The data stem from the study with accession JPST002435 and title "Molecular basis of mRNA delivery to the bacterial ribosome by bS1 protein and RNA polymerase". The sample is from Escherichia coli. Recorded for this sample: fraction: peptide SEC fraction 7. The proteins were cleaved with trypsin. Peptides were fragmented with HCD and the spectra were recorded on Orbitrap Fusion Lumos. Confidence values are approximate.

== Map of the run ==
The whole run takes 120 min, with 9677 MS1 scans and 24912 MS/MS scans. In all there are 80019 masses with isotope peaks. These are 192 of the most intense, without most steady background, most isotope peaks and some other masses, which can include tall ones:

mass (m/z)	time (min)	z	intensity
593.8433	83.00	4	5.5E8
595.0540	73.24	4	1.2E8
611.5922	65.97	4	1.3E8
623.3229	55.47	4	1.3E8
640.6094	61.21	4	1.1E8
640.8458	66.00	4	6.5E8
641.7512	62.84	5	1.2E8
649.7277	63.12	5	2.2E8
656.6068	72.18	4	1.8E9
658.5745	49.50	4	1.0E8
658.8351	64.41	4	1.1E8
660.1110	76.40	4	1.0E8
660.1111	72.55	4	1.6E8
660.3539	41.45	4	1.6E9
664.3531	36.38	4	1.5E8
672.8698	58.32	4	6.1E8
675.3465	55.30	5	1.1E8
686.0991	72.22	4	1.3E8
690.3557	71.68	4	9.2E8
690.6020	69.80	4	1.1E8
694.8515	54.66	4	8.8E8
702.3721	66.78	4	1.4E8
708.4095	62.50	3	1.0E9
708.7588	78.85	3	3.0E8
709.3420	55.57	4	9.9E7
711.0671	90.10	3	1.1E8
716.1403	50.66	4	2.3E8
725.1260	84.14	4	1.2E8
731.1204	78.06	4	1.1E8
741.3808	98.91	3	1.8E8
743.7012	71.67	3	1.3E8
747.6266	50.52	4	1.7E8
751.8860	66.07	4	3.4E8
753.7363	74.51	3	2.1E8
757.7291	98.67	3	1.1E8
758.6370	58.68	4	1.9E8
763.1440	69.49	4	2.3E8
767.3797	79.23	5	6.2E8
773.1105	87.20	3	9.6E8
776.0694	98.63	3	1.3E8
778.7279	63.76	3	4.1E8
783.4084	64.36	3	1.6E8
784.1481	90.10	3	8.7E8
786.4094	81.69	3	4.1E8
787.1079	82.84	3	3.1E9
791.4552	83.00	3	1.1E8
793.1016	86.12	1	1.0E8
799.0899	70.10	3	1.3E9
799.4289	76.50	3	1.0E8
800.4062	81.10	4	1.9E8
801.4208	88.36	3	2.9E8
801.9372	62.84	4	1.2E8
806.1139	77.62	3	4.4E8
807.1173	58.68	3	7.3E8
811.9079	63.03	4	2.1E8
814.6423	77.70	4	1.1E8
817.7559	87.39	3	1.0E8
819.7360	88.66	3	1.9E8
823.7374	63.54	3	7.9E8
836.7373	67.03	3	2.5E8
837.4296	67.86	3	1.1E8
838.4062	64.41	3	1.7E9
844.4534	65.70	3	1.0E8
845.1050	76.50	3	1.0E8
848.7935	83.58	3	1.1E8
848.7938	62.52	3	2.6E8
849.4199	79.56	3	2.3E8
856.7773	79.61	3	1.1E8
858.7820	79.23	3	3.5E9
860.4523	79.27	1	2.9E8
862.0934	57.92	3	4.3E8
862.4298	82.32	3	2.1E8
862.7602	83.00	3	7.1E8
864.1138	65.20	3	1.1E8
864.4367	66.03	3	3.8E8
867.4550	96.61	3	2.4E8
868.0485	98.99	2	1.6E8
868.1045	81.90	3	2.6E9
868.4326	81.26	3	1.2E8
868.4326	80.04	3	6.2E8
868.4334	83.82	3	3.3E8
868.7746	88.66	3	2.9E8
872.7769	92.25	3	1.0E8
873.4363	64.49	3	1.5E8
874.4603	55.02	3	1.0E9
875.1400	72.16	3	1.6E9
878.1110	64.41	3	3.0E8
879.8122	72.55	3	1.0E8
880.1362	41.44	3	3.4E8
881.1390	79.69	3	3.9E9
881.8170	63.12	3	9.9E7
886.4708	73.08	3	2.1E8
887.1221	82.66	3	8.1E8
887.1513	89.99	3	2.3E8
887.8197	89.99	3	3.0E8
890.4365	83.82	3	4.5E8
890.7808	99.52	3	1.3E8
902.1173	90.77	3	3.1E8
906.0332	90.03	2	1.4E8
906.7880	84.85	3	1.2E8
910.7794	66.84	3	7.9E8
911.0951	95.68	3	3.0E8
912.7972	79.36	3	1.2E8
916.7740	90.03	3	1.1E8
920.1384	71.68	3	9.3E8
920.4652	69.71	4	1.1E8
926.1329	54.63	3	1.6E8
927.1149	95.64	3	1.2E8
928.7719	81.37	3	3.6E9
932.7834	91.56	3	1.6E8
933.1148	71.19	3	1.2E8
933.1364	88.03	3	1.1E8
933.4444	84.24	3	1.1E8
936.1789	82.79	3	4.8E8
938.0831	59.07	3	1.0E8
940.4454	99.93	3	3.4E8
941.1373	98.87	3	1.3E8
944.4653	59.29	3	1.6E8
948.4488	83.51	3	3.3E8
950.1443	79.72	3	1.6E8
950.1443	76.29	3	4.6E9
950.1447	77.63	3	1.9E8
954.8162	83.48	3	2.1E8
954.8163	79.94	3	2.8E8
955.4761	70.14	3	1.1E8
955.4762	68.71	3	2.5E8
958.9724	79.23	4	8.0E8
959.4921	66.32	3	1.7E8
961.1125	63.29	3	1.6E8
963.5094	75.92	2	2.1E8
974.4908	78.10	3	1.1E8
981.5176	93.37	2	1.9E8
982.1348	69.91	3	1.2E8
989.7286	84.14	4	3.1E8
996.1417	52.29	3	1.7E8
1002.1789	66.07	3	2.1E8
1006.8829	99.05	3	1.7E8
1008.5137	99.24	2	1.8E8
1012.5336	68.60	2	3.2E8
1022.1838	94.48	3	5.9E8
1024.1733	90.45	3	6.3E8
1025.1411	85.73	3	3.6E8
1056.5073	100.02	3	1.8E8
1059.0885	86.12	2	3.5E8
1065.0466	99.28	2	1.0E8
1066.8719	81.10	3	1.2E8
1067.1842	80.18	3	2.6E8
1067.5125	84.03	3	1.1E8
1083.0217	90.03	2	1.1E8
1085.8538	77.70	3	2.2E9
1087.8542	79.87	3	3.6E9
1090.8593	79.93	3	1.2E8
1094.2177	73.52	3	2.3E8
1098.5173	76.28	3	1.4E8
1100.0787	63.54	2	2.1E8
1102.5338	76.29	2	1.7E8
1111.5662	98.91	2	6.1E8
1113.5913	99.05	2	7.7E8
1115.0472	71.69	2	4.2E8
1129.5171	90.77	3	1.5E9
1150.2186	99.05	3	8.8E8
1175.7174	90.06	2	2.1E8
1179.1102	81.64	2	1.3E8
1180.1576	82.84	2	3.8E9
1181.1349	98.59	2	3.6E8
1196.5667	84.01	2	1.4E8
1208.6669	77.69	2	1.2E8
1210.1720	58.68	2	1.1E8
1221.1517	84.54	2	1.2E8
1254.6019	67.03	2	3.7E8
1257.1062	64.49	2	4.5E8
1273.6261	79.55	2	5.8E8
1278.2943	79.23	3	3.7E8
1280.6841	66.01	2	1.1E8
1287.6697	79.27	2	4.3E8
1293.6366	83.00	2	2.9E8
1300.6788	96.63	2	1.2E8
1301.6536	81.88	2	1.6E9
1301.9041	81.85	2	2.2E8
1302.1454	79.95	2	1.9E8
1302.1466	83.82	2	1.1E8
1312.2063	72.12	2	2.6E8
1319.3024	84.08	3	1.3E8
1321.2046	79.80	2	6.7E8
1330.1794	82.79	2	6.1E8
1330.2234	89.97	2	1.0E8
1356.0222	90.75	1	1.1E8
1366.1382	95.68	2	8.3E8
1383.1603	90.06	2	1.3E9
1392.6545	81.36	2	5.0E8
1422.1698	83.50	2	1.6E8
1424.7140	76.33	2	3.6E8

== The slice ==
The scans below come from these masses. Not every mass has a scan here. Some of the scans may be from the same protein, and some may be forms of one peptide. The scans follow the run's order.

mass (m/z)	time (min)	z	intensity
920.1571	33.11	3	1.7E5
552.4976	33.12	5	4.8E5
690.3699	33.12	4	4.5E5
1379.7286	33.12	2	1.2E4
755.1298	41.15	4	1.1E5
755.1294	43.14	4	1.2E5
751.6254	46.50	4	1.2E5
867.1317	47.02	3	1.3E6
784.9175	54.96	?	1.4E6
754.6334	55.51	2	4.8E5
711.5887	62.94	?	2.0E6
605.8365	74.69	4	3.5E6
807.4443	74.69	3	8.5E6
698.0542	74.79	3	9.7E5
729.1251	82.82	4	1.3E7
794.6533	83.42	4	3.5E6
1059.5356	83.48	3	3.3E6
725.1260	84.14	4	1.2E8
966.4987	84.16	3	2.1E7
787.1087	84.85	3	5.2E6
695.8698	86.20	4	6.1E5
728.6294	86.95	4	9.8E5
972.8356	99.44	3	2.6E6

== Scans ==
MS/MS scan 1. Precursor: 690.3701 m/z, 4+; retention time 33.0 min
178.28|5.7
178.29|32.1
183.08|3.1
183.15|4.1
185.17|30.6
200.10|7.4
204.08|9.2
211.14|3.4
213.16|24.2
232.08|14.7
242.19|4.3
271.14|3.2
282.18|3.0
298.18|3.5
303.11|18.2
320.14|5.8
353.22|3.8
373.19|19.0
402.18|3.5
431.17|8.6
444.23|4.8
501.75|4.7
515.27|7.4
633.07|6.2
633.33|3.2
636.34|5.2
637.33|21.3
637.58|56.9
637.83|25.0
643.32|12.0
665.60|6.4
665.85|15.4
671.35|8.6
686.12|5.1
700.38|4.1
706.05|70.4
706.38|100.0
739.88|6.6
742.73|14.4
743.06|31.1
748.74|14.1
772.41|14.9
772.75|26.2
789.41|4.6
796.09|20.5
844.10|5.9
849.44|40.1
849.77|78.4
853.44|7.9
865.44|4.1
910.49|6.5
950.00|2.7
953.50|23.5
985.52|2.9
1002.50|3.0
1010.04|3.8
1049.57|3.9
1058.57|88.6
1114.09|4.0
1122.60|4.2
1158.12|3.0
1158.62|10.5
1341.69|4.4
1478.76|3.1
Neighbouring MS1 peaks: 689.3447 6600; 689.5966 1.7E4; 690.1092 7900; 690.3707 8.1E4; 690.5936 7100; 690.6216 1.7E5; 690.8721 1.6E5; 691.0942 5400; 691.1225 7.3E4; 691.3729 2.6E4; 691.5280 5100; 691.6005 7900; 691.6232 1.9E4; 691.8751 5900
Peak annotations: 865.44 -> y8, 1002.50 -> y9 +H, 501.75 -> y9²⁺, 1341.69 -> y12 +PNK, 671.35 -> y12²⁺, 1478.76 -> y13 +H, 739.88 -> y13²⁺, 789.41 -> y14²⁺ +V, 953.50 -> y17²⁺ +SIQ, 1010.04 -> y18²⁺ +L, 1058.57 -> y19²⁺ +P, 706.05 -> y19³⁺, 1122.60 -> y20²⁺ +Q, 748.74 -> y20³⁺, 1158.12 -> y21²⁺ +A, 772.41 -> y21³⁺, 796.09 -> y22³⁺ +A, 849.44 -> y23³⁺ +C(cam), 637.33 -> y23⁴⁺, 665.60 -> y24⁴⁺ +L, 213.16 -> b2 +VL, 373.19 -> b3 +C(cam), 444.23 -> b4 +A, 515.27 -> b5 +A, 643.32 -> b6 +Q, 1049.57 -> y19-H2O²⁺, 1114.09 -> y20-NH3²⁺, 700.38 -> b13-H2O²⁺, 185.17 -> a2, 686.12 -> p-NH3⁴⁺, 183.15 -> internal-PL-CO, 200.10 -> internal-AQ, 204.08 -> internal-C(cam)A-CO, 211.14 -> internal-PL, 232.08 -> internal-C(cam)A, 271.14 -> internal-AAQ, 298.18 -> internal-PLS, 303.11 -> internal-C(cam)AA, 431.17 -> internal-C(cam)AAQ, 637.58 -> y23⁴⁺ iso1, 637.83 -> y23⁴⁺ iso2, 665.85 -> y24⁴⁺ iso1, 706.38 -> y19³⁺ iso1, 772.75 -> y21³⁺ iso1, 849.77 -> y23³⁺ iso1
Candidate: VLC(cam)AAQPLSIQVHPNKHNSEIGFAK 99%

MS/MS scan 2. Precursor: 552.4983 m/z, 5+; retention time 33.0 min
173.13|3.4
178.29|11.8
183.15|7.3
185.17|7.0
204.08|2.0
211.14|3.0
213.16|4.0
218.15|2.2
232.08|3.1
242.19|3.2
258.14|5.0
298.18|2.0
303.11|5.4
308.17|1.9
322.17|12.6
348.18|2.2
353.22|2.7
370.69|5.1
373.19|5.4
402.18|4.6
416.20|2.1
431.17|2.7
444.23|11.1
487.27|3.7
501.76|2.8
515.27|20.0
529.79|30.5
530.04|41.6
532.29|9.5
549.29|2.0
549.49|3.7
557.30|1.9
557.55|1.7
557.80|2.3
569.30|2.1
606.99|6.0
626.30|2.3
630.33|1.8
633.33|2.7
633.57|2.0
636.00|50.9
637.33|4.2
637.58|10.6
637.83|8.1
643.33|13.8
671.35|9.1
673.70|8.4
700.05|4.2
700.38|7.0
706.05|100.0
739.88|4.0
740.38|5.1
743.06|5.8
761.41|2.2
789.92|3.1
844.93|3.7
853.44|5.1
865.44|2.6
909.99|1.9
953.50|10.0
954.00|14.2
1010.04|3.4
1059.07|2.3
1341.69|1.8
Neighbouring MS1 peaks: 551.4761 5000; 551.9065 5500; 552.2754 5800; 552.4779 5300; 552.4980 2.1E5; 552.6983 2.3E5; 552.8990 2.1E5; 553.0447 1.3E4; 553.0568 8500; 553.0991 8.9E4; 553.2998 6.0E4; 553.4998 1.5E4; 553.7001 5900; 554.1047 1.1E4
The same neutral mass as scan 1, in a different charge state and at about the same time. Recurring here: that scan's y8, y9²⁺, y12, y12²⁺, y13²⁺, y17²⁺, y18²⁺ and y19³⁺.
Peak annotations: 218.15 -> y2 +AK, 865.44 -> y8, 501.76 -> y9²⁺ +H, 1341.69 -> y12 +PNK, 671.35 -> y12²⁺, 739.88 -> y13²⁺ +H, 569.30 -> y15³⁺ +QV, 909.99 -> y16²⁺ +I, 606.99 -> y16³⁺, 953.50 -> y17²⁺ +S, 636.00 -> y17³⁺, 1010.04 -> y18²⁺ +L, 673.70 -> y18³⁺, 706.05 -> y19³⁺ +P, 213.16 -> b2 +VL, 373.19 -> b3 +C(cam), 444.23 -> b4 +A, 515.27 -> b5 +A, 643.33 -> b6 +Q, 740.38 -> b7 +P, 844.93 -> y15-NH3²⁺, 626.30 -> b6-NH3, 700.38 -> b13-H2O²⁺, 185.17 -> a2, 487.27 -> a5, 183.15 -> internal-PL-CO, 204.08 -> internal-C(cam)A-CO, 211.14 -> internal-PL, 232.08 -> internal-C(cam)A, 298.18 -> internal-PLS, 303.11 -> internal-C(cam)AA, 416.20 -> internal-LC(cam)AA, 431.17 -> internal-C(cam)AAQ, 954.00 -> y17²⁺ iso1
Candidate: VLC(cam)AAQPLSIQVHPNKHNSEIGFAK 99%

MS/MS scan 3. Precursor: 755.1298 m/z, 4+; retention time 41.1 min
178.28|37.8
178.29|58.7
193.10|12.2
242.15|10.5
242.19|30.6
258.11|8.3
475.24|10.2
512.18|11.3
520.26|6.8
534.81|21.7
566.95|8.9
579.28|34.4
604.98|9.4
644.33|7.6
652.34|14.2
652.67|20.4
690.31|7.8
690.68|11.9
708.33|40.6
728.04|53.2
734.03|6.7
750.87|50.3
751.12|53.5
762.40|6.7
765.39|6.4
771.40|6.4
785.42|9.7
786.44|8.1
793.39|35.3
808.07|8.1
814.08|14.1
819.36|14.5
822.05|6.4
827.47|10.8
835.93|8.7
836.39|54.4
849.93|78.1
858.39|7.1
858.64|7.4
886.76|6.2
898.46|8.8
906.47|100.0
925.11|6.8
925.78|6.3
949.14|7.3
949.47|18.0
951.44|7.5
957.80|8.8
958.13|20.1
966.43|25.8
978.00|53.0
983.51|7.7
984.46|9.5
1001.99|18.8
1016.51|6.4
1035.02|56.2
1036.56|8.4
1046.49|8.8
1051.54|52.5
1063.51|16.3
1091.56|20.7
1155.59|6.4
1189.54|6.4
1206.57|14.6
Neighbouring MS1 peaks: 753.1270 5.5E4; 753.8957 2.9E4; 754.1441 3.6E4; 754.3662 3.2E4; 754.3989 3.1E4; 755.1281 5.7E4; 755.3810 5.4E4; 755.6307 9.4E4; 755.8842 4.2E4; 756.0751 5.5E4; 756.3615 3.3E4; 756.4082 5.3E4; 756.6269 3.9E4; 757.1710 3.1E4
Peak annotations: 579.28 -> y5, 708.33 -> y6 +E, 836.39 -> y7 +Q, 949.47 -> y8 +L, 475.24 -> y8²⁺, 1063.51 -> y9 +N, 1206.57 -> y10 +E(me), 1016.51 -> y17²⁺, 785.42 -> b7, 793.39 -> b14²⁺, 849.93 -> b15²⁺ +L, 566.95 -> b15³⁺, 906.47 -> b16²⁺ +L, 978.00 -> b17²⁺ +E(me), 652.34 -> b17³⁺, 1035.02 -> b18²⁺ +N, 1091.56 -> b19²⁺ +L, 728.04 -> b19³⁺, 1155.59 -> b20²⁺ +Q, 957.80 -> b25³⁺, 644.33 -> y6-CH4SO, 690.31 -> y6-H2O, 819.36 -> y7-NH3, 1046.49 -> y9-NH3, 1189.54 -> y10-NH3, 520.26 -> b10-H2O²⁺, 750.87 -> p-NH3⁴⁺, 242.15 -> internal-QL, 258.11 -> internal-E(me)N, 652.67 -> b17³⁺ iso1, 751.12 -> p-NH3⁴⁺ iso1, 958.13 -> b25³⁺ iso1
Candidate: RAVIESENSAERDQLLE(me)NLQEGM(ox)EVK 40%

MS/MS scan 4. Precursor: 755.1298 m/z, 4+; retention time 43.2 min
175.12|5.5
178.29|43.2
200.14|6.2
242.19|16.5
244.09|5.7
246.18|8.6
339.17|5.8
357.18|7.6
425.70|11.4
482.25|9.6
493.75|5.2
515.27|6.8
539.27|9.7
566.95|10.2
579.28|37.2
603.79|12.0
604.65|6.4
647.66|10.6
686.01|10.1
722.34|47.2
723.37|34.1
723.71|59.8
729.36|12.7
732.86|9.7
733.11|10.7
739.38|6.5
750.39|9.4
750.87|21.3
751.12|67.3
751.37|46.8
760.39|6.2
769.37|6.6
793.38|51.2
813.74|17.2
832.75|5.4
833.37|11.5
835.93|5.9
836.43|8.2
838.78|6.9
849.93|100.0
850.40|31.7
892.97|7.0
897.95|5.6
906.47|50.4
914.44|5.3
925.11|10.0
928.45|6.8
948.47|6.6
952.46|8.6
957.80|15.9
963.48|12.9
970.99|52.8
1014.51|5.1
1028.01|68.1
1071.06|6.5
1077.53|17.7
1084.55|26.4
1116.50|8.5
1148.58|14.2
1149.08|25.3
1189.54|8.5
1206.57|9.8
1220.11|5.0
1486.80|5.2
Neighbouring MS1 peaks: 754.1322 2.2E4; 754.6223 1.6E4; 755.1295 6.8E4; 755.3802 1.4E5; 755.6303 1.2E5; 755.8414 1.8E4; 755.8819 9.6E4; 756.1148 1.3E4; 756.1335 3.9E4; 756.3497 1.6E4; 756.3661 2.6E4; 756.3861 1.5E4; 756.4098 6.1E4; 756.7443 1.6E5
Peak annotations: 246.18 -> y2 +VK, 579.28 -> y5 +GM(ox)E, 722.34 -> y6 +E(me), 850.40 -> y7 +Q, 425.70 -> y7²⁺, 963.48 -> y8 +L, 482.25 -> y8²⁺, 1077.53 -> y9 +N, 539.27 -> y9²⁺, 1206.57 -> y10 +E, 603.79 -> y10²⁺, 493.75 -> b9²⁺, 729.36 -> b13²⁺, 793.38 -> b14²⁺ +Q, 849.93 -> b15²⁺ +L, 566.95 -> b15³⁺, 906.47 -> b16²⁺ +L, 604.65 -> b16³⁺, 970.99 -> b17²⁺ +E, 647.66 -> b17³⁺, 1028.01 -> b18²⁺ +N, 1084.55 -> b19²⁺ +L, 723.37 -> b19³⁺, 1148.58 -> b20²⁺ +Q, 1220.11 -> b21²⁺ +E(me), 813.74 -> b21³⁺, 832.75 -> b22³⁺ +G, 957.80 -> b25³⁺ +M(ox)EV, 833.37 -> y7-NH3, 1189.54 -> y10-NH3, 897.95 -> b16-NH3²⁺, 750.87 -> p-NH3⁴⁺, 244.09 -> internal-EN, 357.18 -> internal-DQL, 723.71 -> b19³⁺ iso1, 751.12 -> p-NH3⁴⁺ iso1, 751.37 -> p-NH3⁴⁺ iso2, 1149.08 -> b20²⁺ iso1
Candidate: RAVIESENSAERDQLLENLQE(me)GM(ox)EVK 85%

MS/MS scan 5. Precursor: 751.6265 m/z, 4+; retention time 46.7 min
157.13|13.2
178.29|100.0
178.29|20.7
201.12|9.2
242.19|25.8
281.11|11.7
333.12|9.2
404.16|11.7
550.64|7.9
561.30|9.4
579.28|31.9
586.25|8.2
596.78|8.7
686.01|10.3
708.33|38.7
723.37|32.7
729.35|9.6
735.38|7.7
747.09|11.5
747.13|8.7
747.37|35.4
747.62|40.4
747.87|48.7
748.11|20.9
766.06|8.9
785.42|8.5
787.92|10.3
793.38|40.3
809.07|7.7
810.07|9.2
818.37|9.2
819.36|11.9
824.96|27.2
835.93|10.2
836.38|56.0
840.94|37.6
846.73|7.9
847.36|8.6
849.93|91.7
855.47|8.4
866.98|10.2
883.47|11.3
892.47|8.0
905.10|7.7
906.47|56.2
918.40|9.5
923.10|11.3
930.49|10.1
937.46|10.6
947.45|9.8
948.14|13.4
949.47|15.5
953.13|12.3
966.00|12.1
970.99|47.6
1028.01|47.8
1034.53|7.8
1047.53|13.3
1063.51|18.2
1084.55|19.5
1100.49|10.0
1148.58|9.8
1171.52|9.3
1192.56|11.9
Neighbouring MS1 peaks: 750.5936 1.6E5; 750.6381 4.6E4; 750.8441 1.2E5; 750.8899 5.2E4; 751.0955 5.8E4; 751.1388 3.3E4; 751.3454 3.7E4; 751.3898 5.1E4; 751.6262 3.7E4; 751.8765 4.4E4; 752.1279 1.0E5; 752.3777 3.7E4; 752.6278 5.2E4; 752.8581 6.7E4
Compared with scan 4, the neutral mass is about 14.01 Da lighter. Recurring here: scan 4's b15²⁺, b16²⁺, b17²⁺, b18²⁺, b19²⁺, b19³⁺, b20²⁺ and y5. Moved by the same mass, divided by the ion's charge: scan 4's b21³⁺ to 809.07, b25³⁺ to 953.13, y6 to 708.33, y7 to 836.38, y8 to 949.47.
Peak annotations: 579.28 -> y5, 708.33 -> y6 +E, 836.38 -> y7 +Q, 949.47 -> y8 +L, 1063.51 -> y9 +N, 1192.56 -> y10 +E, 596.78 -> y10²⁺, 785.42 -> b7, 729.35 -> b13²⁺, 793.38 -> b14²⁺ +Q, 849.93 -> b15²⁺ +L, 906.47 -> b16²⁺ +L, 970.99 -> b17²⁺ +E, 1028.01 -> b18²⁺ +N, 1084.55 -> b19²⁺ +L, 723.37 -> b19³⁺, 1148.58 -> b20²⁺ +Q, 766.06 -> b20³⁺, 809.07 -> b21³⁺ +E, 953.13 -> b25³⁺, 818.37 -> y7-H2O, 819.36 -> y7-NH3, 747.13 -> p-H2O⁴⁺, 747.37 -> p-NH3⁴⁺, 747.62 -> p-NH3⁴⁺ iso1, 747.87 -> p-NH3⁴⁺ iso2
Candidate: RAVIESENSAERDQLLENLQEGM(ox)EVK 90%

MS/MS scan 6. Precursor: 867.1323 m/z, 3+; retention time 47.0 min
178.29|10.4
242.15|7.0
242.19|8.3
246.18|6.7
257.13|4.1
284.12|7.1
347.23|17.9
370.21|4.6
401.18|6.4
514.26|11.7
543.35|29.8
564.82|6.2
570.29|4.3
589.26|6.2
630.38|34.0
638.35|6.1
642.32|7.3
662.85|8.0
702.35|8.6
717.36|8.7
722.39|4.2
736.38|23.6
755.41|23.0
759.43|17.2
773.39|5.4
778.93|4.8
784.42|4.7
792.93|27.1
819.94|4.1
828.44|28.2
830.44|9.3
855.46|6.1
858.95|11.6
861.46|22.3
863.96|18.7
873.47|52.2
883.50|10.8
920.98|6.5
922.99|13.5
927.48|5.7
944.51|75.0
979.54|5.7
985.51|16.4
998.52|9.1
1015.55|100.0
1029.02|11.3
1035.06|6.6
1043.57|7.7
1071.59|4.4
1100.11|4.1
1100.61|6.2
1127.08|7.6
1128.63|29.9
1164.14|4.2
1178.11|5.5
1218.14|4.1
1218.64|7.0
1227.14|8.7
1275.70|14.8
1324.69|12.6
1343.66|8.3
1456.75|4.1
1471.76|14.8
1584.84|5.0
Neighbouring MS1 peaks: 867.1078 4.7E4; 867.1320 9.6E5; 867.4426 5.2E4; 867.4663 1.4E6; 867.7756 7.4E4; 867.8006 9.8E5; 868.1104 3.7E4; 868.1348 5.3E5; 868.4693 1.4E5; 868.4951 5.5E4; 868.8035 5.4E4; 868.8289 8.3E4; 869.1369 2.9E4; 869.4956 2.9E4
Peak annotations: 246.18 -> y2 +VK, 347.23 -> y3 +T, 543.35 -> y5 +PV, 630.38 -> y6 +S, 759.43 -> y7 +E, 873.47 -> y8 +N, 944.51 -> y9 +A, 1015.55 -> y10 +A, 1128.63 -> y11 +I, 564.82 -> y11²⁺, 1275.70 -> y12 +F, 638.35 -> y12²⁺, 858.95 -> y17²⁺, 922.99 -> y18²⁺ +K, 979.54 -> y19²⁺ +L, 1043.57 -> y20²⁺ +Q, 1100.11 -> y21²⁺ +L, 1164.14 -> y22²⁺ +Q, 401.18 -> b4, 514.26 -> b5 +L, 642.32 -> b6 +Q, 755.41 -> b7 +L, 883.50 -> b8 +K, 1324.69 -> b13, 662.85 -> b13²⁺, 1471.76 -> b14 +F, 736.38 -> b14²⁺, 1584.84 -> b15 +I, 792.93 -> b15²⁺, 828.44 -> b16²⁺ +A, 863.96 -> b17²⁺ +A, 920.98 -> b18²⁺ +N, 985.51 -> b19²⁺ +E, 1029.02 -> b20²⁺ +S, 1127.08 -> b22²⁺ +PV, 1227.14 -> b24²⁺ +TV, 855.46 -> y8-H2O, 927.48 -> y9-NH3, 998.52 -> y10-NH3, 1035.06 -> y20-NH3²⁺, 784.42 -> b15-NH3²⁺, 819.94 -> b16-NH3²⁺, 1218.14 -> b24-H2O²⁺, 1218.64 -> b24-NH3²⁺, 861.46 -> p-NH3³⁺, 242.15 -> internal-QL, 242.19 -> internal-LK, 257.13 -> internal-QQ, 284.12 -> internal-PGE, 370.21 -> internal-QQL, 589.26 -> internal-PGESAF, 1100.61 -> y21²⁺ iso1
Candidate: GSQQLQLKPGESAFIAANESPVTVK 99%

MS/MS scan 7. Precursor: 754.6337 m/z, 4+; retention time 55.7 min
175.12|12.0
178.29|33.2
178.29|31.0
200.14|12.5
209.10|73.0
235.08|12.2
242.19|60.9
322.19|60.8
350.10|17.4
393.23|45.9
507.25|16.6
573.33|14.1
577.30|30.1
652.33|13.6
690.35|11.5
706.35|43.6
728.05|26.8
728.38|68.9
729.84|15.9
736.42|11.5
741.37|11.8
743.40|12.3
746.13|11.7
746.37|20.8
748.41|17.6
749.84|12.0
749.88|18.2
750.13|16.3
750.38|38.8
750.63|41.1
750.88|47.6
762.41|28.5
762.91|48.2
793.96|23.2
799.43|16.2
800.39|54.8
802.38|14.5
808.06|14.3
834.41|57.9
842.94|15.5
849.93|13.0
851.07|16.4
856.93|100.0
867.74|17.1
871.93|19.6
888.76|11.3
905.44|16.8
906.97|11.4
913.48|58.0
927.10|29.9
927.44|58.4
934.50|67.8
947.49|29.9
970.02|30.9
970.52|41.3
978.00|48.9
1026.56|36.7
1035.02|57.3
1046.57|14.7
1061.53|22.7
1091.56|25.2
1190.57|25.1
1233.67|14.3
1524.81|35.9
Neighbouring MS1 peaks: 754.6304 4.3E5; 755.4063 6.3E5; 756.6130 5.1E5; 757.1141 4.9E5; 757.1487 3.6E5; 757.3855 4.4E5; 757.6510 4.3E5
Peak annotations: 577.30 -> y5, 706.35 -> y6 +E, 834.41 -> y7 +Q, 947.49 -> y8 +L, 1061.53 -> y9 +N, 1190.57 -> y10 +E, 652.33 -> y11²⁺ +L, 799.43 -> b7, 913.48 -> b8 +N, 800.39 -> b14²⁺, 856.93 -> b15²⁺ +L, 978.00 -> b17²⁺ +LE, 1035.02 -> b18²⁺ +N, 690.35 -> b18³⁺, 1091.56 -> b19²⁺ +L, 728.05 -> b19³⁺, 750.13 -> p-H2O⁴⁺, 750.38 -> p-NH3⁴⁺, 728.38 -> b19³⁺ iso1, 750.63 -> p-NH3⁴⁺ iso1, 750.88 -> p-NH3⁴⁺ iso2
Candidate: RAVIESE(me)NSAERDQLLENLQEGME(me)VK 15%; alternatively RAVIE(me)SENSAERDQLLENLQEGME(me)VK 15%; alternatively R(me)AVIESENSAERDQLLENLQEGME(me)VK 5%

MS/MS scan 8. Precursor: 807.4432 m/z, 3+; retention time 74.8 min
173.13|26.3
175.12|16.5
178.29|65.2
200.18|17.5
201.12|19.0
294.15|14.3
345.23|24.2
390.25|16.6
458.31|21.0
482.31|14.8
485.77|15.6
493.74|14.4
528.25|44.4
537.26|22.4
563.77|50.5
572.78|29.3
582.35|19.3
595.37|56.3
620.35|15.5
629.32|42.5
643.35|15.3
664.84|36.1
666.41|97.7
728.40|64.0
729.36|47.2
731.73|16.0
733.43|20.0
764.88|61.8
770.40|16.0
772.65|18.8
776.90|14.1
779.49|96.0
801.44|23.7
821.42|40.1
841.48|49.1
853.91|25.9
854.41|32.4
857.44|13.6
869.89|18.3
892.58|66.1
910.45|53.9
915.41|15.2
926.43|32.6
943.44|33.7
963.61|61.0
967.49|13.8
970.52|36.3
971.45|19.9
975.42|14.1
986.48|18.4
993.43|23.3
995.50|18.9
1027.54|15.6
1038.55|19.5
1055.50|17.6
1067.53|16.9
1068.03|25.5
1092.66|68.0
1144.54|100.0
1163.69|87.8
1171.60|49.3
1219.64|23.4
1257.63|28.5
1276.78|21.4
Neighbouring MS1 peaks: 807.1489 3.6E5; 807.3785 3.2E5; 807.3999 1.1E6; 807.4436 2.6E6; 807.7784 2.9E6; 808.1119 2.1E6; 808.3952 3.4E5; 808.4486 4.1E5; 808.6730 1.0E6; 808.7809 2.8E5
Peak annotations: 175.12 -> y1 +R, 345.23 -> y3 +GL, 458.31 -> y4 +L, 595.37 -> y5 +H, 666.41 -> y6 +A, 779.49 -> y7 +L, 390.25 -> y7²⁺, 892.58 -> y8 +L, 963.61 -> y9 +A, 482.31 -> y9²⁺, 1092.66 -> y10 +E, 1163.69 -> y11 +A, 582.35 -> y11²⁺, 1276.78 -> y12 +I, 770.40 -> b8, 857.44 -> b9 +S, 986.48 -> b10 +E, 493.74 -> b10²⁺, 537.26 -> b11²⁺ +S, 1144.54 -> b12 +A, 572.78 -> b12²⁺, 1257.63 -> b13 +I, 629.32 -> b13²⁺, 664.84 -> b14²⁺ +A, 729.36 -> b15²⁺ +E, 764.88 -> b16²⁺ +A, 821.42 -> b17²⁺ +L, 1038.55 -> b21²⁺, 1055.50 -> b11-H2O, 528.25 -> b11-H2O²⁺, 563.77 -> b12-H2O²⁺, 801.44 -> p-H2O³⁺
Candidate: RPMAVGTGSESAIAEALLAHLGLR 99%

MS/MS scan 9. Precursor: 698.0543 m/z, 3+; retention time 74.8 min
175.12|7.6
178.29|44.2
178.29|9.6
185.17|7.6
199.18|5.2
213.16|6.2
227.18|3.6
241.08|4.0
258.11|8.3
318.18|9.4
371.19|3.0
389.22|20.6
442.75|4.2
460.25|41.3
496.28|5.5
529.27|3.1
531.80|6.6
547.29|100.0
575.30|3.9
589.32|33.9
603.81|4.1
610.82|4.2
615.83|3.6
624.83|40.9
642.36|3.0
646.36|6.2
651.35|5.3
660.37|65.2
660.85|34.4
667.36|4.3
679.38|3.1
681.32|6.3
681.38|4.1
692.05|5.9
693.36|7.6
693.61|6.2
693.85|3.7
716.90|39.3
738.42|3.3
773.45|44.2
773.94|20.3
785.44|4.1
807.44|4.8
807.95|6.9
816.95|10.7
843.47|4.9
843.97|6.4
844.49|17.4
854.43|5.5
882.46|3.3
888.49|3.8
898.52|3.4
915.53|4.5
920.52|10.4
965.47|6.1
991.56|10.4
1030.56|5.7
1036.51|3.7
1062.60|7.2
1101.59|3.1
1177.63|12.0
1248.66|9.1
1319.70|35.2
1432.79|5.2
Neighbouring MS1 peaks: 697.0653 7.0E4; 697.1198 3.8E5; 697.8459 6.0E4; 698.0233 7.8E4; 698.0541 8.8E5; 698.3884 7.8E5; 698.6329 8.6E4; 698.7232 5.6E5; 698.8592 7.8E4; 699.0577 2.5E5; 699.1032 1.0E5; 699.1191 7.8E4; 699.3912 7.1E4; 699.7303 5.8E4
Peak annotations: 175.12 -> y1 +R, 318.18 -> y2 +E(me), 389.22 -> y3 +A, 460.25 -> y4 +A, 547.29 -> y5 +S, 660.37 -> y6 +L, 773.45 -> y7 +L, 844.49 -> y8 +A, 915.53 -> y9 +A, 1030.56 -> y10 +D, 1101.59 -> y11 +A, 213.16 -> b2 +VL, 679.38 -> b6, 807.44 -> b8 +GA, 920.52 -> b9 +L, 991.56 -> b10 +A, 496.28 -> b10²⁺, 1062.60 -> b11 +A, 531.80 -> b11²⁺, 1177.63 -> b12 +D, 589.32 -> b12²⁺, 1248.66 -> b13 +A, 624.83 -> b13²⁺, 1319.70 -> b14 +A, 1432.79 -> b15 +L, 716.90 -> b15²⁺, 816.95 -> b17²⁺ +LS, 529.27 -> y5-H2O, 642.36 -> y6-H2O, 615.83 -> b13-H2O²⁺, 651.35 -> b14-H2O²⁺, 807.95 -> b17-H2O²⁺, 843.47 -> b18-H2O²⁺, 185.17 -> a2, 692.05 -> p-H2O³⁺, 199.18 -> internal-LL-CO, 227.18 -> internal-LL, 258.11 -> internal-AAD, 371.19 -> internal-LAAD, 843.97 -> b18-H2O²⁺ iso1
Candidate: VLESLHGALAADAALLSAAE(me)R 90%

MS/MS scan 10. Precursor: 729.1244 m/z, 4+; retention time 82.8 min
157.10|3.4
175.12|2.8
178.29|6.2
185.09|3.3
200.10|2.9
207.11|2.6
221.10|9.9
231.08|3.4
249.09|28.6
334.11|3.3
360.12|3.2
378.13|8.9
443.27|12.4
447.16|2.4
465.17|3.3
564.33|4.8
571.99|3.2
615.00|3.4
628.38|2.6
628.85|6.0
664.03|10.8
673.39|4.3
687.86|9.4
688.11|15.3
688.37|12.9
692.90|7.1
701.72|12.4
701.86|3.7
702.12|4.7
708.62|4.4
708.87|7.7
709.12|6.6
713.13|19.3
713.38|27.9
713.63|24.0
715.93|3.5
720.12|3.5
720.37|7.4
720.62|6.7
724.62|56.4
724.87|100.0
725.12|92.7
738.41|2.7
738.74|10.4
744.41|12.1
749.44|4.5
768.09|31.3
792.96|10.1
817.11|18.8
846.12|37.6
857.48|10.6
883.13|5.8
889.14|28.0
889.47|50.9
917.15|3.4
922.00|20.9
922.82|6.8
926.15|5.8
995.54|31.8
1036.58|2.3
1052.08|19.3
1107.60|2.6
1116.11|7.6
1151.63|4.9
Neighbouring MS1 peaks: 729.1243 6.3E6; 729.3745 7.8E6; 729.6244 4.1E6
Peak annotations: 175.12 -> y1 +R, 628.38 -> y6, 443.27 -> y8²⁺ +TR, 564.33 -> y10²⁺ +IE, 628.85 -> y11²⁺ +E, 692.90 -> y12²⁺ +K, 749.44 -> y13²⁺ +L, 792.96 -> y14²⁺ +S, 857.48 -> y15²⁺ +E, 571.99 -> y15³⁺, 922.00 -> y16²⁺ +E, 615.00 -> y16³⁺, 995.54 -> y17²⁺ +F, 664.03 -> y17³⁺, 1052.08 -> y18²⁺ +L, 701.72 -> y18³⁺, 1116.11 -> y19²⁺ +Q, 744.41 -> y19³⁺, 1151.63 -> y20²⁺ +A, 768.09 -> y20³⁺, 817.11 -> y21³⁺ +F, 846.12 -> y22³⁺ +S, 889.14 -> y23³⁺ +E, 922.82 -> y24³⁺ +T, 249.09 -> b2 +M(ox)T, 378.13 -> b3 +E, 465.17 -> b4 +S, 1107.60 -> y19-NH3²⁺, 185.09 -> b2-CH4SO, 231.08 -> b2-H2O, 360.12 -> b3-H2O, 447.16 -> b4-H2O, 221.10 -> a2, 713.13 -> p-CH4SO⁴⁺, 724.62 -> p-H2O⁴⁺, 724.87 -> p-NH3⁴⁺, 200.10 -> internal-AQ, 713.38 -> p-CH4SO⁴⁺ iso1, 713.63 -> p-CH4SO⁴⁺ iso2, 725.12 -> p-NH3⁴⁺ iso1, 889.47 -> y23³⁺ iso1
Candidate: M(ox)TESFAQLFEESLKEIETRPGSIVR 99%

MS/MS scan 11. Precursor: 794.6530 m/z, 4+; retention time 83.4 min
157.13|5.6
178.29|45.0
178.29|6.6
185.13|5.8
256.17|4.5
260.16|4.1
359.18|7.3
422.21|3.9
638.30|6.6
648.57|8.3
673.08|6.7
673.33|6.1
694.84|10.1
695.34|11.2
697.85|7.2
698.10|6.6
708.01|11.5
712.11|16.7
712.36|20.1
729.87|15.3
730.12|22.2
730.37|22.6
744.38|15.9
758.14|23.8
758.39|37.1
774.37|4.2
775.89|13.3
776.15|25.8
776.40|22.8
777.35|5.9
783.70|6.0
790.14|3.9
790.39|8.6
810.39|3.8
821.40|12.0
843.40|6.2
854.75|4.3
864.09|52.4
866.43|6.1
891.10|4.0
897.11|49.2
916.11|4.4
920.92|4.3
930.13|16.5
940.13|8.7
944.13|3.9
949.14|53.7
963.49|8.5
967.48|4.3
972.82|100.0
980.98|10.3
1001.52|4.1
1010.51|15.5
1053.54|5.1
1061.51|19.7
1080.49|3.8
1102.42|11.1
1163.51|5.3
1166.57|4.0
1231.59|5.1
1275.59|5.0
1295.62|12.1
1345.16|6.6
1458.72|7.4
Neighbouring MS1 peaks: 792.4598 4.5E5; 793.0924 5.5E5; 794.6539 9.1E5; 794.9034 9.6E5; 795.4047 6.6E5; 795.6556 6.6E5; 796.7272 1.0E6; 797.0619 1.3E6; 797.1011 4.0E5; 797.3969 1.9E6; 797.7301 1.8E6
Peak annotations: 260.16 -> y3 +IAG, 1080.49 -> b9, 783.70 -> b20³⁺, 1231.59 -> b21²⁺ +L, 821.40 -> b21³⁺, 1295.62 -> b22²⁺ +Q, 864.09 -> b22³⁺, 1345.16 -> b23²⁺ +V, 897.11 -> b23³⁺, 930.13 -> b24³⁺ +V, 949.14 -> b25³⁺ +G, 1458.72 -> b26²⁺ +A, 972.82 -> b26³⁺, 1010.51 -> b27³⁺ +I, 790.14 -> p-H2O⁴⁺, 790.39 -> p-NH3⁴⁺, 157.13 -> internal-AI-CO, 185.13 -> internal-AI, 256.17 -> internal-VVG
Candidate: GWEGVHWLDSEKPEQARDEVLQVVGAIAG 90%

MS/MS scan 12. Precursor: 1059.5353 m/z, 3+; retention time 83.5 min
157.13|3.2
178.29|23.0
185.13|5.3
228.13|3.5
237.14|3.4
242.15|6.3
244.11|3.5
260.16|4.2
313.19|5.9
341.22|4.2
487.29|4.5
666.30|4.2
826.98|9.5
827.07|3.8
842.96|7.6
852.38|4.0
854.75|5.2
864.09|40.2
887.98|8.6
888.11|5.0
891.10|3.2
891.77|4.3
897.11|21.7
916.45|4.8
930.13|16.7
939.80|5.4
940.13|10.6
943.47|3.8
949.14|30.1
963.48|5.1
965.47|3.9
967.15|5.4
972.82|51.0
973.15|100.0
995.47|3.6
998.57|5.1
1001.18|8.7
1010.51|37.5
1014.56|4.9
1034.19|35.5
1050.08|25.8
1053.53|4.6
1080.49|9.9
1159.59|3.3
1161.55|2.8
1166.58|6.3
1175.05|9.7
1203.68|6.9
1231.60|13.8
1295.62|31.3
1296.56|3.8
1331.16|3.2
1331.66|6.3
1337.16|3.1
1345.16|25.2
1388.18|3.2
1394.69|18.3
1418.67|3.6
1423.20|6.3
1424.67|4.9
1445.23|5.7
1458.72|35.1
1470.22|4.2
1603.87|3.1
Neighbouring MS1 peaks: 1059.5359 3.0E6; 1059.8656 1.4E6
Peak annotations: 260.16 -> y3 +IAG, 487.29 -> y6 +VGA, 244.11 -> b2 +GW, 666.30 -> b6, 852.38 -> b7 +W, 965.47 -> b8 +L, 1080.49 -> b9 +D, 1296.56 -> b11 +SE, 1424.67 -> b12 +K, 1175.05 -> b20²⁺, 1231.60 -> b21²⁺ +L, 1295.62 -> b22²⁺ +Q, 1345.16 -> b23²⁺ +V, 1394.69 -> b24²⁺ +V, 1423.20 -> b25²⁺ +G, 1458.72 -> b26²⁺ +A, 242.15 -> y3-H2O, 313.19 -> y4-H2O, 1053.53 -> p-NH3³⁺, 228.13 -> internal-VGA, 341.22 -> internal-VLQ
Candidate: GWEGVHWLDSEKPEQARDEVLQVVGAIAG as its M+1 isotope 99%

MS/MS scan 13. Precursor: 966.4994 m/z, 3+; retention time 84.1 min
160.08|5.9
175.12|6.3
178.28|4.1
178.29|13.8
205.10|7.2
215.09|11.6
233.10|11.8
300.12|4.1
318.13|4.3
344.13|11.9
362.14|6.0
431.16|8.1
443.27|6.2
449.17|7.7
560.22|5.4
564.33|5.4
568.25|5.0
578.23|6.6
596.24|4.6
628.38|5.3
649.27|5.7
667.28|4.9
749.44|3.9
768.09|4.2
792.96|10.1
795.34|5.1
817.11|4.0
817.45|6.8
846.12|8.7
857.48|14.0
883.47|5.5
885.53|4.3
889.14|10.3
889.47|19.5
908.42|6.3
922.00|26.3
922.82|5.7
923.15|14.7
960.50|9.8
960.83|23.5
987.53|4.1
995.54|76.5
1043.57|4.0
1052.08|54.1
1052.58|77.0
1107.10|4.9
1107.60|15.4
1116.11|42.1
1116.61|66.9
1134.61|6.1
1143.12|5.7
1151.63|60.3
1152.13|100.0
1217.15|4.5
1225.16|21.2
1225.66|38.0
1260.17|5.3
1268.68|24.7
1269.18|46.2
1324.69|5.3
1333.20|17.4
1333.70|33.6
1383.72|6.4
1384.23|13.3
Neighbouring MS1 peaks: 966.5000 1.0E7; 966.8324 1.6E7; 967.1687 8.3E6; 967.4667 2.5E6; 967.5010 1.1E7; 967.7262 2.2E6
Compared with scan 10, this peptide measures about 15.99 Da lighter. The peaks in common include scan 10's y16²⁺, y17²⁺, y18²⁺, y19²⁺, y20²⁺, y22³⁺, y23³⁺ and y24³⁺. Moved by the same mass: scan 10's b2 to 233.10, b3 to 362.14, b4 to 449.17.
Peak annotations: 175.12 -> y1 +R, 628.38 -> y6, 885.53 -> y8 +TR, 443.27 -> y8²⁺, 564.33 -> y10²⁺ +IE, 749.44 -> y13²⁺ +LKE, 792.96 -> y14²⁺ +S, 857.48 -> y15²⁺ +E, 922.00 -> y16²⁺ +E, 995.54 -> y17²⁺ +F, 1052.08 -> y18²⁺ +L, 1116.11 -> y19²⁺ +Q, 1151.63 -> y20²⁺ +A, 1225.16 -> y21²⁺ +F, 1268.68 -> y22²⁺ +S, 846.12 -> y22³⁺, 1333.20 -> y23²⁺ +E, 889.14 -> y23³⁺, 1383.72 -> y24²⁺ +T, 922.82 -> y24³⁺, 233.10 -> b2 +MT, 362.14 -> b3 +E, 449.17 -> b4 +S, 596.24 -> b5 +F, 667.28 -> b6 +A, 795.34 -> b7 +Q, 908.42 -> b8 +L, 1043.57 -> y18-NH3²⁺, 1107.10 -> y19-H2O²⁺, 1107.60 -> y19-NH3²⁺, 1143.12 -> y20-NH3²⁺, 1260.17 -> y22-NH3²⁺, 1324.69 -> y23-NH3²⁺, 215.09 -> b2-H2O, 344.13 -> b3-H2O, 431.16 -> b4-H2O, 578.23 -> b5-H2O, 649.27 -> b6-H2O, 205.10 -> a2, 568.25 -> a5, 960.50 -> p-H2O³⁺, 960.83 -> p-NH3³⁺, 300.12 -> internal-TES-H2O, 318.13 -> internal-TES, 889.47 -> y23³⁺ iso1, 923.15 -> y24³⁺ iso1, 1052.58 -> y18²⁺ iso1, 1116.61 -> y19²⁺ iso1, 1152.13 -> y20²⁺ iso1, 1225.66 -> y21²⁺ iso1, 1269.18 -> y22²⁺ iso1, 1333.70 -> y23²⁺ iso1, 1384.23 -> y24²⁺ iso1
Candidate: MTESFAQLFEESLKEIETRPGSIVR 99%

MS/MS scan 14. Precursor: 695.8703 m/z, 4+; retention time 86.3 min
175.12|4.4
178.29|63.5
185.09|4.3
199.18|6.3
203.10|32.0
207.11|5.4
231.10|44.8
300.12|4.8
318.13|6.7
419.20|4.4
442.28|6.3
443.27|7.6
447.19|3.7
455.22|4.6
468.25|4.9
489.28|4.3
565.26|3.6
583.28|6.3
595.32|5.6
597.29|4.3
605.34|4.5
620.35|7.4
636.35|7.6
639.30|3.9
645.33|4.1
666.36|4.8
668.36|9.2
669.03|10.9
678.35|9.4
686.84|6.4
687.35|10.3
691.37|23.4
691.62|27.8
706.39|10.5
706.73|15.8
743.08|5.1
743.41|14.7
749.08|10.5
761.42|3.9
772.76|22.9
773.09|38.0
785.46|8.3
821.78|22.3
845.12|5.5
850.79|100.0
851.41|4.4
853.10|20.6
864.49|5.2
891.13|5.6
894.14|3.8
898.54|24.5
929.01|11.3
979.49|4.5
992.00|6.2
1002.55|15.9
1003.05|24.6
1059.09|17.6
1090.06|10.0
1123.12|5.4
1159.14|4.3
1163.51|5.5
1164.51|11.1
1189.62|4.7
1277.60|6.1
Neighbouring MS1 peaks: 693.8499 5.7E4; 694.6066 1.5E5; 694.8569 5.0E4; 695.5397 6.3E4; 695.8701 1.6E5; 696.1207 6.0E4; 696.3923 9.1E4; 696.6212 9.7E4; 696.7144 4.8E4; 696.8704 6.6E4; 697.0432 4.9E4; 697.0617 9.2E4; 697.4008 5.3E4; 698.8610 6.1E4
Peak annotations: 175.12 -> y1 +R, 443.27 -> y8²⁺, 864.49 -> y15²⁺, 929.01 -> y16²⁺ +E, 1002.55 -> y17²⁺ +F, 1059.09 -> y18²⁺ +L, 706.39 -> y18³⁺, 1123.12 -> y19²⁺ +Q, 749.08 -> y19³⁺, 772.76 -> y20³⁺ +A, 821.78 -> y21³⁺ +F, 850.79 -> y22³⁺ +S, 231.10 -> b2 +TE, 318.13 -> b3 +S, 300.12 -> b3-H2O, 447.19 -> b4-H2O, 203.10 -> a2, 691.37 -> p-H2O⁴⁺, 691.62 -> p-NH3⁴⁺, 706.73 -> y18³⁺ iso1, 773.09 -> y20³⁺ iso1, 1003.05 -> y17²⁺ iso1
Candidate: TESFAQLFEESLKE(me)IETRPGSIVR 10%; alternatively TESFAQLFEESLKEIE(me)TRPGSIVR 10%; alternatively TESFAQLFEE(me)SLKEIETRPGSIVR 10%

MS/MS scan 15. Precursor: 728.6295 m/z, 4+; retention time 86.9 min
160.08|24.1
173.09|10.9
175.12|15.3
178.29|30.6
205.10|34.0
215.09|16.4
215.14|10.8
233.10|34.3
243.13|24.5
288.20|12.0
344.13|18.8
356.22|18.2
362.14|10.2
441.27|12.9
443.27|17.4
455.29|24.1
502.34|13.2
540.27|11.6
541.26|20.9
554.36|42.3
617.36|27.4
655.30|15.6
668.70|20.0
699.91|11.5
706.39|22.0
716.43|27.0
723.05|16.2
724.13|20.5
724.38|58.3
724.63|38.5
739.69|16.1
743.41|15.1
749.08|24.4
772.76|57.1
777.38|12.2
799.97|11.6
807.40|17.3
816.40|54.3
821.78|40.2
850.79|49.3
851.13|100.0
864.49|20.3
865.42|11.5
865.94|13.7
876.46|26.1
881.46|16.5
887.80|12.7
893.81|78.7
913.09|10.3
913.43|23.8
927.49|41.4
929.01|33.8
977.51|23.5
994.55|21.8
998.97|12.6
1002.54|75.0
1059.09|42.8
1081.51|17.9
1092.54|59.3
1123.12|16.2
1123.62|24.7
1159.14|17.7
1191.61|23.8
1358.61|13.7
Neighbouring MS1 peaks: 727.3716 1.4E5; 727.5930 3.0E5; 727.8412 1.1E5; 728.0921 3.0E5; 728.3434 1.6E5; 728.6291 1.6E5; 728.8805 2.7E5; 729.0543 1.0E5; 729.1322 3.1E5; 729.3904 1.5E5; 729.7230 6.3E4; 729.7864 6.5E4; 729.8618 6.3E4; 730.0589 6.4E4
Peak annotations: 175.12 -> y1 +R, 443.27 -> y8²⁺, 699.91 -> y12²⁺, 799.97 -> y14²⁺ +SL, 864.49 -> y15²⁺ +E, 929.01 -> y16²⁺ +E, 1002.54 -> y17²⁺ +F, 668.70 -> y17³⁺, 1059.09 -> y18²⁺ +L, 706.39 -> y18³⁺, 1123.12 -> y19²⁺ +Q, 749.08 -> y19³⁺, 772.76 -> y20³⁺ +A, 821.78 -> y21³⁺ +F, 850.79 -> y22³⁺ +S, 893.81 -> y23³⁺ +E, 927.49 -> y24³⁺ +T, 233.10 -> b2 +MT, 362.14 -> b3 +E, 215.09 -> b2-H2O, 344.13 -> b3-H2O, 205.10 -> a2, 724.13 -> p-H2O⁴⁺, 724.38 -> p-NH3⁴⁺, 215.14 -> internal-IE-CO, 243.13 -> internal-IE, 724.63 -> p-NH3⁴⁺ iso1, 851.13 -> y22³⁺ iso1, 1123.62 -> y19²⁺ iso1
Candidate: MTESFAQLFEESLKE(me)IETRPGSIVR 40%; alternatively MTESFAQLFEESLKEIE(me)TRPGSIVR 40%; alternatively MTESFAQLFEESLK(me)EIETRPGSIVR 5%

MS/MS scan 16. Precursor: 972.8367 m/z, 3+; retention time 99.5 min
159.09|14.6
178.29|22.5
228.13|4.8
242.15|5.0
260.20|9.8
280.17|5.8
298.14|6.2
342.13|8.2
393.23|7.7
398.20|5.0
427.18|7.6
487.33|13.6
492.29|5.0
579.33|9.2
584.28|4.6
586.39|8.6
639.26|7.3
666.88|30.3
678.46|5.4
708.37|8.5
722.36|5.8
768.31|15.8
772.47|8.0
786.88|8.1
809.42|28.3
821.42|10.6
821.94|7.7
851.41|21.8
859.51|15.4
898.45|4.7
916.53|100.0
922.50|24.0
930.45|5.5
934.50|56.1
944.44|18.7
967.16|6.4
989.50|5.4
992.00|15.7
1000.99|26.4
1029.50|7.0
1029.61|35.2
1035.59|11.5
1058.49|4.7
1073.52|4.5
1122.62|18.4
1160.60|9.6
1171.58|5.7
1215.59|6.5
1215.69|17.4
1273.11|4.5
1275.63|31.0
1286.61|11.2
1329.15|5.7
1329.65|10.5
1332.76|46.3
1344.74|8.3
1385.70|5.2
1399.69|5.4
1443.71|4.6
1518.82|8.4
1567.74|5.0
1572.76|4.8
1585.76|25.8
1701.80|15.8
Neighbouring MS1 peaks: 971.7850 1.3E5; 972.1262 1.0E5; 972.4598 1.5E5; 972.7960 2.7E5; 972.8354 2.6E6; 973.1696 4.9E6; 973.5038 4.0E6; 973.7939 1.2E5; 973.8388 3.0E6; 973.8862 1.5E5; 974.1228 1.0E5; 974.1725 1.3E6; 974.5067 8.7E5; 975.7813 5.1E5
Peak annotations: 260.20 -> y2 +LK, 487.33 -> y4 +NL, 586.39 -> y5 +V, 772.47 -> y6 +W, 859.51 -> y7 +S, 916.53 -> y8 +G, 1029.61 -> y9 +L, 1215.69 -> y10 +W, 1344.74 -> y11 +E, 992.00 -> y17²⁺, 228.13 -> b2 +IN, 821.42 -> b7, 934.50 -> b8 +I, 1160.60 -> b10 +PE, 1275.63 -> b11 +D, 1443.71 -> b13 +PA, 722.36 -> b13²⁺, 1572.76 -> b14 +E, 786.88 -> b14²⁺, 1701.80 -> b15 +E, 851.41 -> b15²⁺, 944.44 -> b16²⁺ +W, 1000.99 -> b17²⁺ +L, 1029.50 -> b18²⁺ +G, 1215.59 -> b21²⁺ +SWV, 1329.15 -> b23²⁺ +NL, 1385.70 -> b24²⁺ +L, 967.16 -> p-NH3³⁺, 298.14 -> internal-PAE, 342.13 -> internal-PED, 427.18 -> internal-PAEE, 639.26 -> internal-PEDPAE, 159.09 -> Imm-W, 1329.65 -> b23²⁺ iso1
Candidate: INILDHDIPEDPAEEWLGSWVNLLK 99%

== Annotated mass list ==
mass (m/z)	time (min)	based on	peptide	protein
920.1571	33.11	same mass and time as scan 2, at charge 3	VLC(cam)AAQPLSIQVHPNKHNSEIGFAK	manA
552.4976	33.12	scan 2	VLC(cam)AAQPLSIQVHPNKHNSEIGFAK	manA
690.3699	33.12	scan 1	VLC(cam)AAQPLSIQVHPNKHNSEIGFAK	manA
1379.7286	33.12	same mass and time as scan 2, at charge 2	VLC(cam)AAQPLSIQVHPNKHNSEIGFAK	manA
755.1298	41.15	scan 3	RAVIESENSAERDQLLE(me)NLQEGM(ox)EVK (only a guess)	rpsA, if the peptide is right
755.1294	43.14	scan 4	RAVIESENSAERDQLLENLQE(me)GM(ox)EVK	rpsA
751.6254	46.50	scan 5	RAVIESENSAERDQLLENLQEGM(ox)EVK	rpsA
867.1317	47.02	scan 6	GSQQLQLKPGESAFIAANESPVTVK	manA
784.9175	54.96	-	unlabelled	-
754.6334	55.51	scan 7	RAVIESE(me)NSAERDQLLENLQEGME(me)VK (only a guess)	rpsA, if the peptide is right
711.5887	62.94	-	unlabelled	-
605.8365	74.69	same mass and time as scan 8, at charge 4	RPMAVGTGSESAIAEALLAHLGLR	yqaB
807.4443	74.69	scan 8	RPMAVGTGSESAIAEALLAHLGLR	yqaB
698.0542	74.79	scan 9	VLESLHGALAADAALLSAAE(me)R	hscA
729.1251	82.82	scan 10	M(ox)TESFAQLFEESLKEIETRPGSIVR	rpsA
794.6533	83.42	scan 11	GWEGVHWLDSEKPEQARDEVLQVVGAIAG	miaA
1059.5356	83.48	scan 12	GWEGVHWLDSEKPEQARDEVLQVVGAIAG as its M+1 isotope	miaA
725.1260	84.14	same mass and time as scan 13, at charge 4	MTESFAQLFEESLKEIETRPGSIVR	rpsA
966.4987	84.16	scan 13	MTESFAQLFEESLKEIETRPGSIVR	rpsA
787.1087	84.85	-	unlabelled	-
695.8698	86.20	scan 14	TESFAQLFEESLKE(me)IETRPGSIVR (only a guess)	rpsA, if the peptide is right
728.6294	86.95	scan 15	MTESFAQLFEESLKE(me)IETRPGSIVR (site uncertain)	rpsA
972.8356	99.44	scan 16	INILDHDIPEDPAEEWLGSWVNLLK	mioC

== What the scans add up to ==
- Scans 1, 2 and 6: 2 peptides of Mannose-6-phosphate isomerase (manA, P00946). These scans cover residues 87-111 and 355-379 of its 391 residues.
- Scans 4, 5, 10, 13 and 15: 2 peptides of Small ribosomal subunit protein bS1 (rpsA, P0AG69). These scans cover residues 1-25 and 171-196 of its 557 residues. Scans 3, 7 and 14 may belong here too.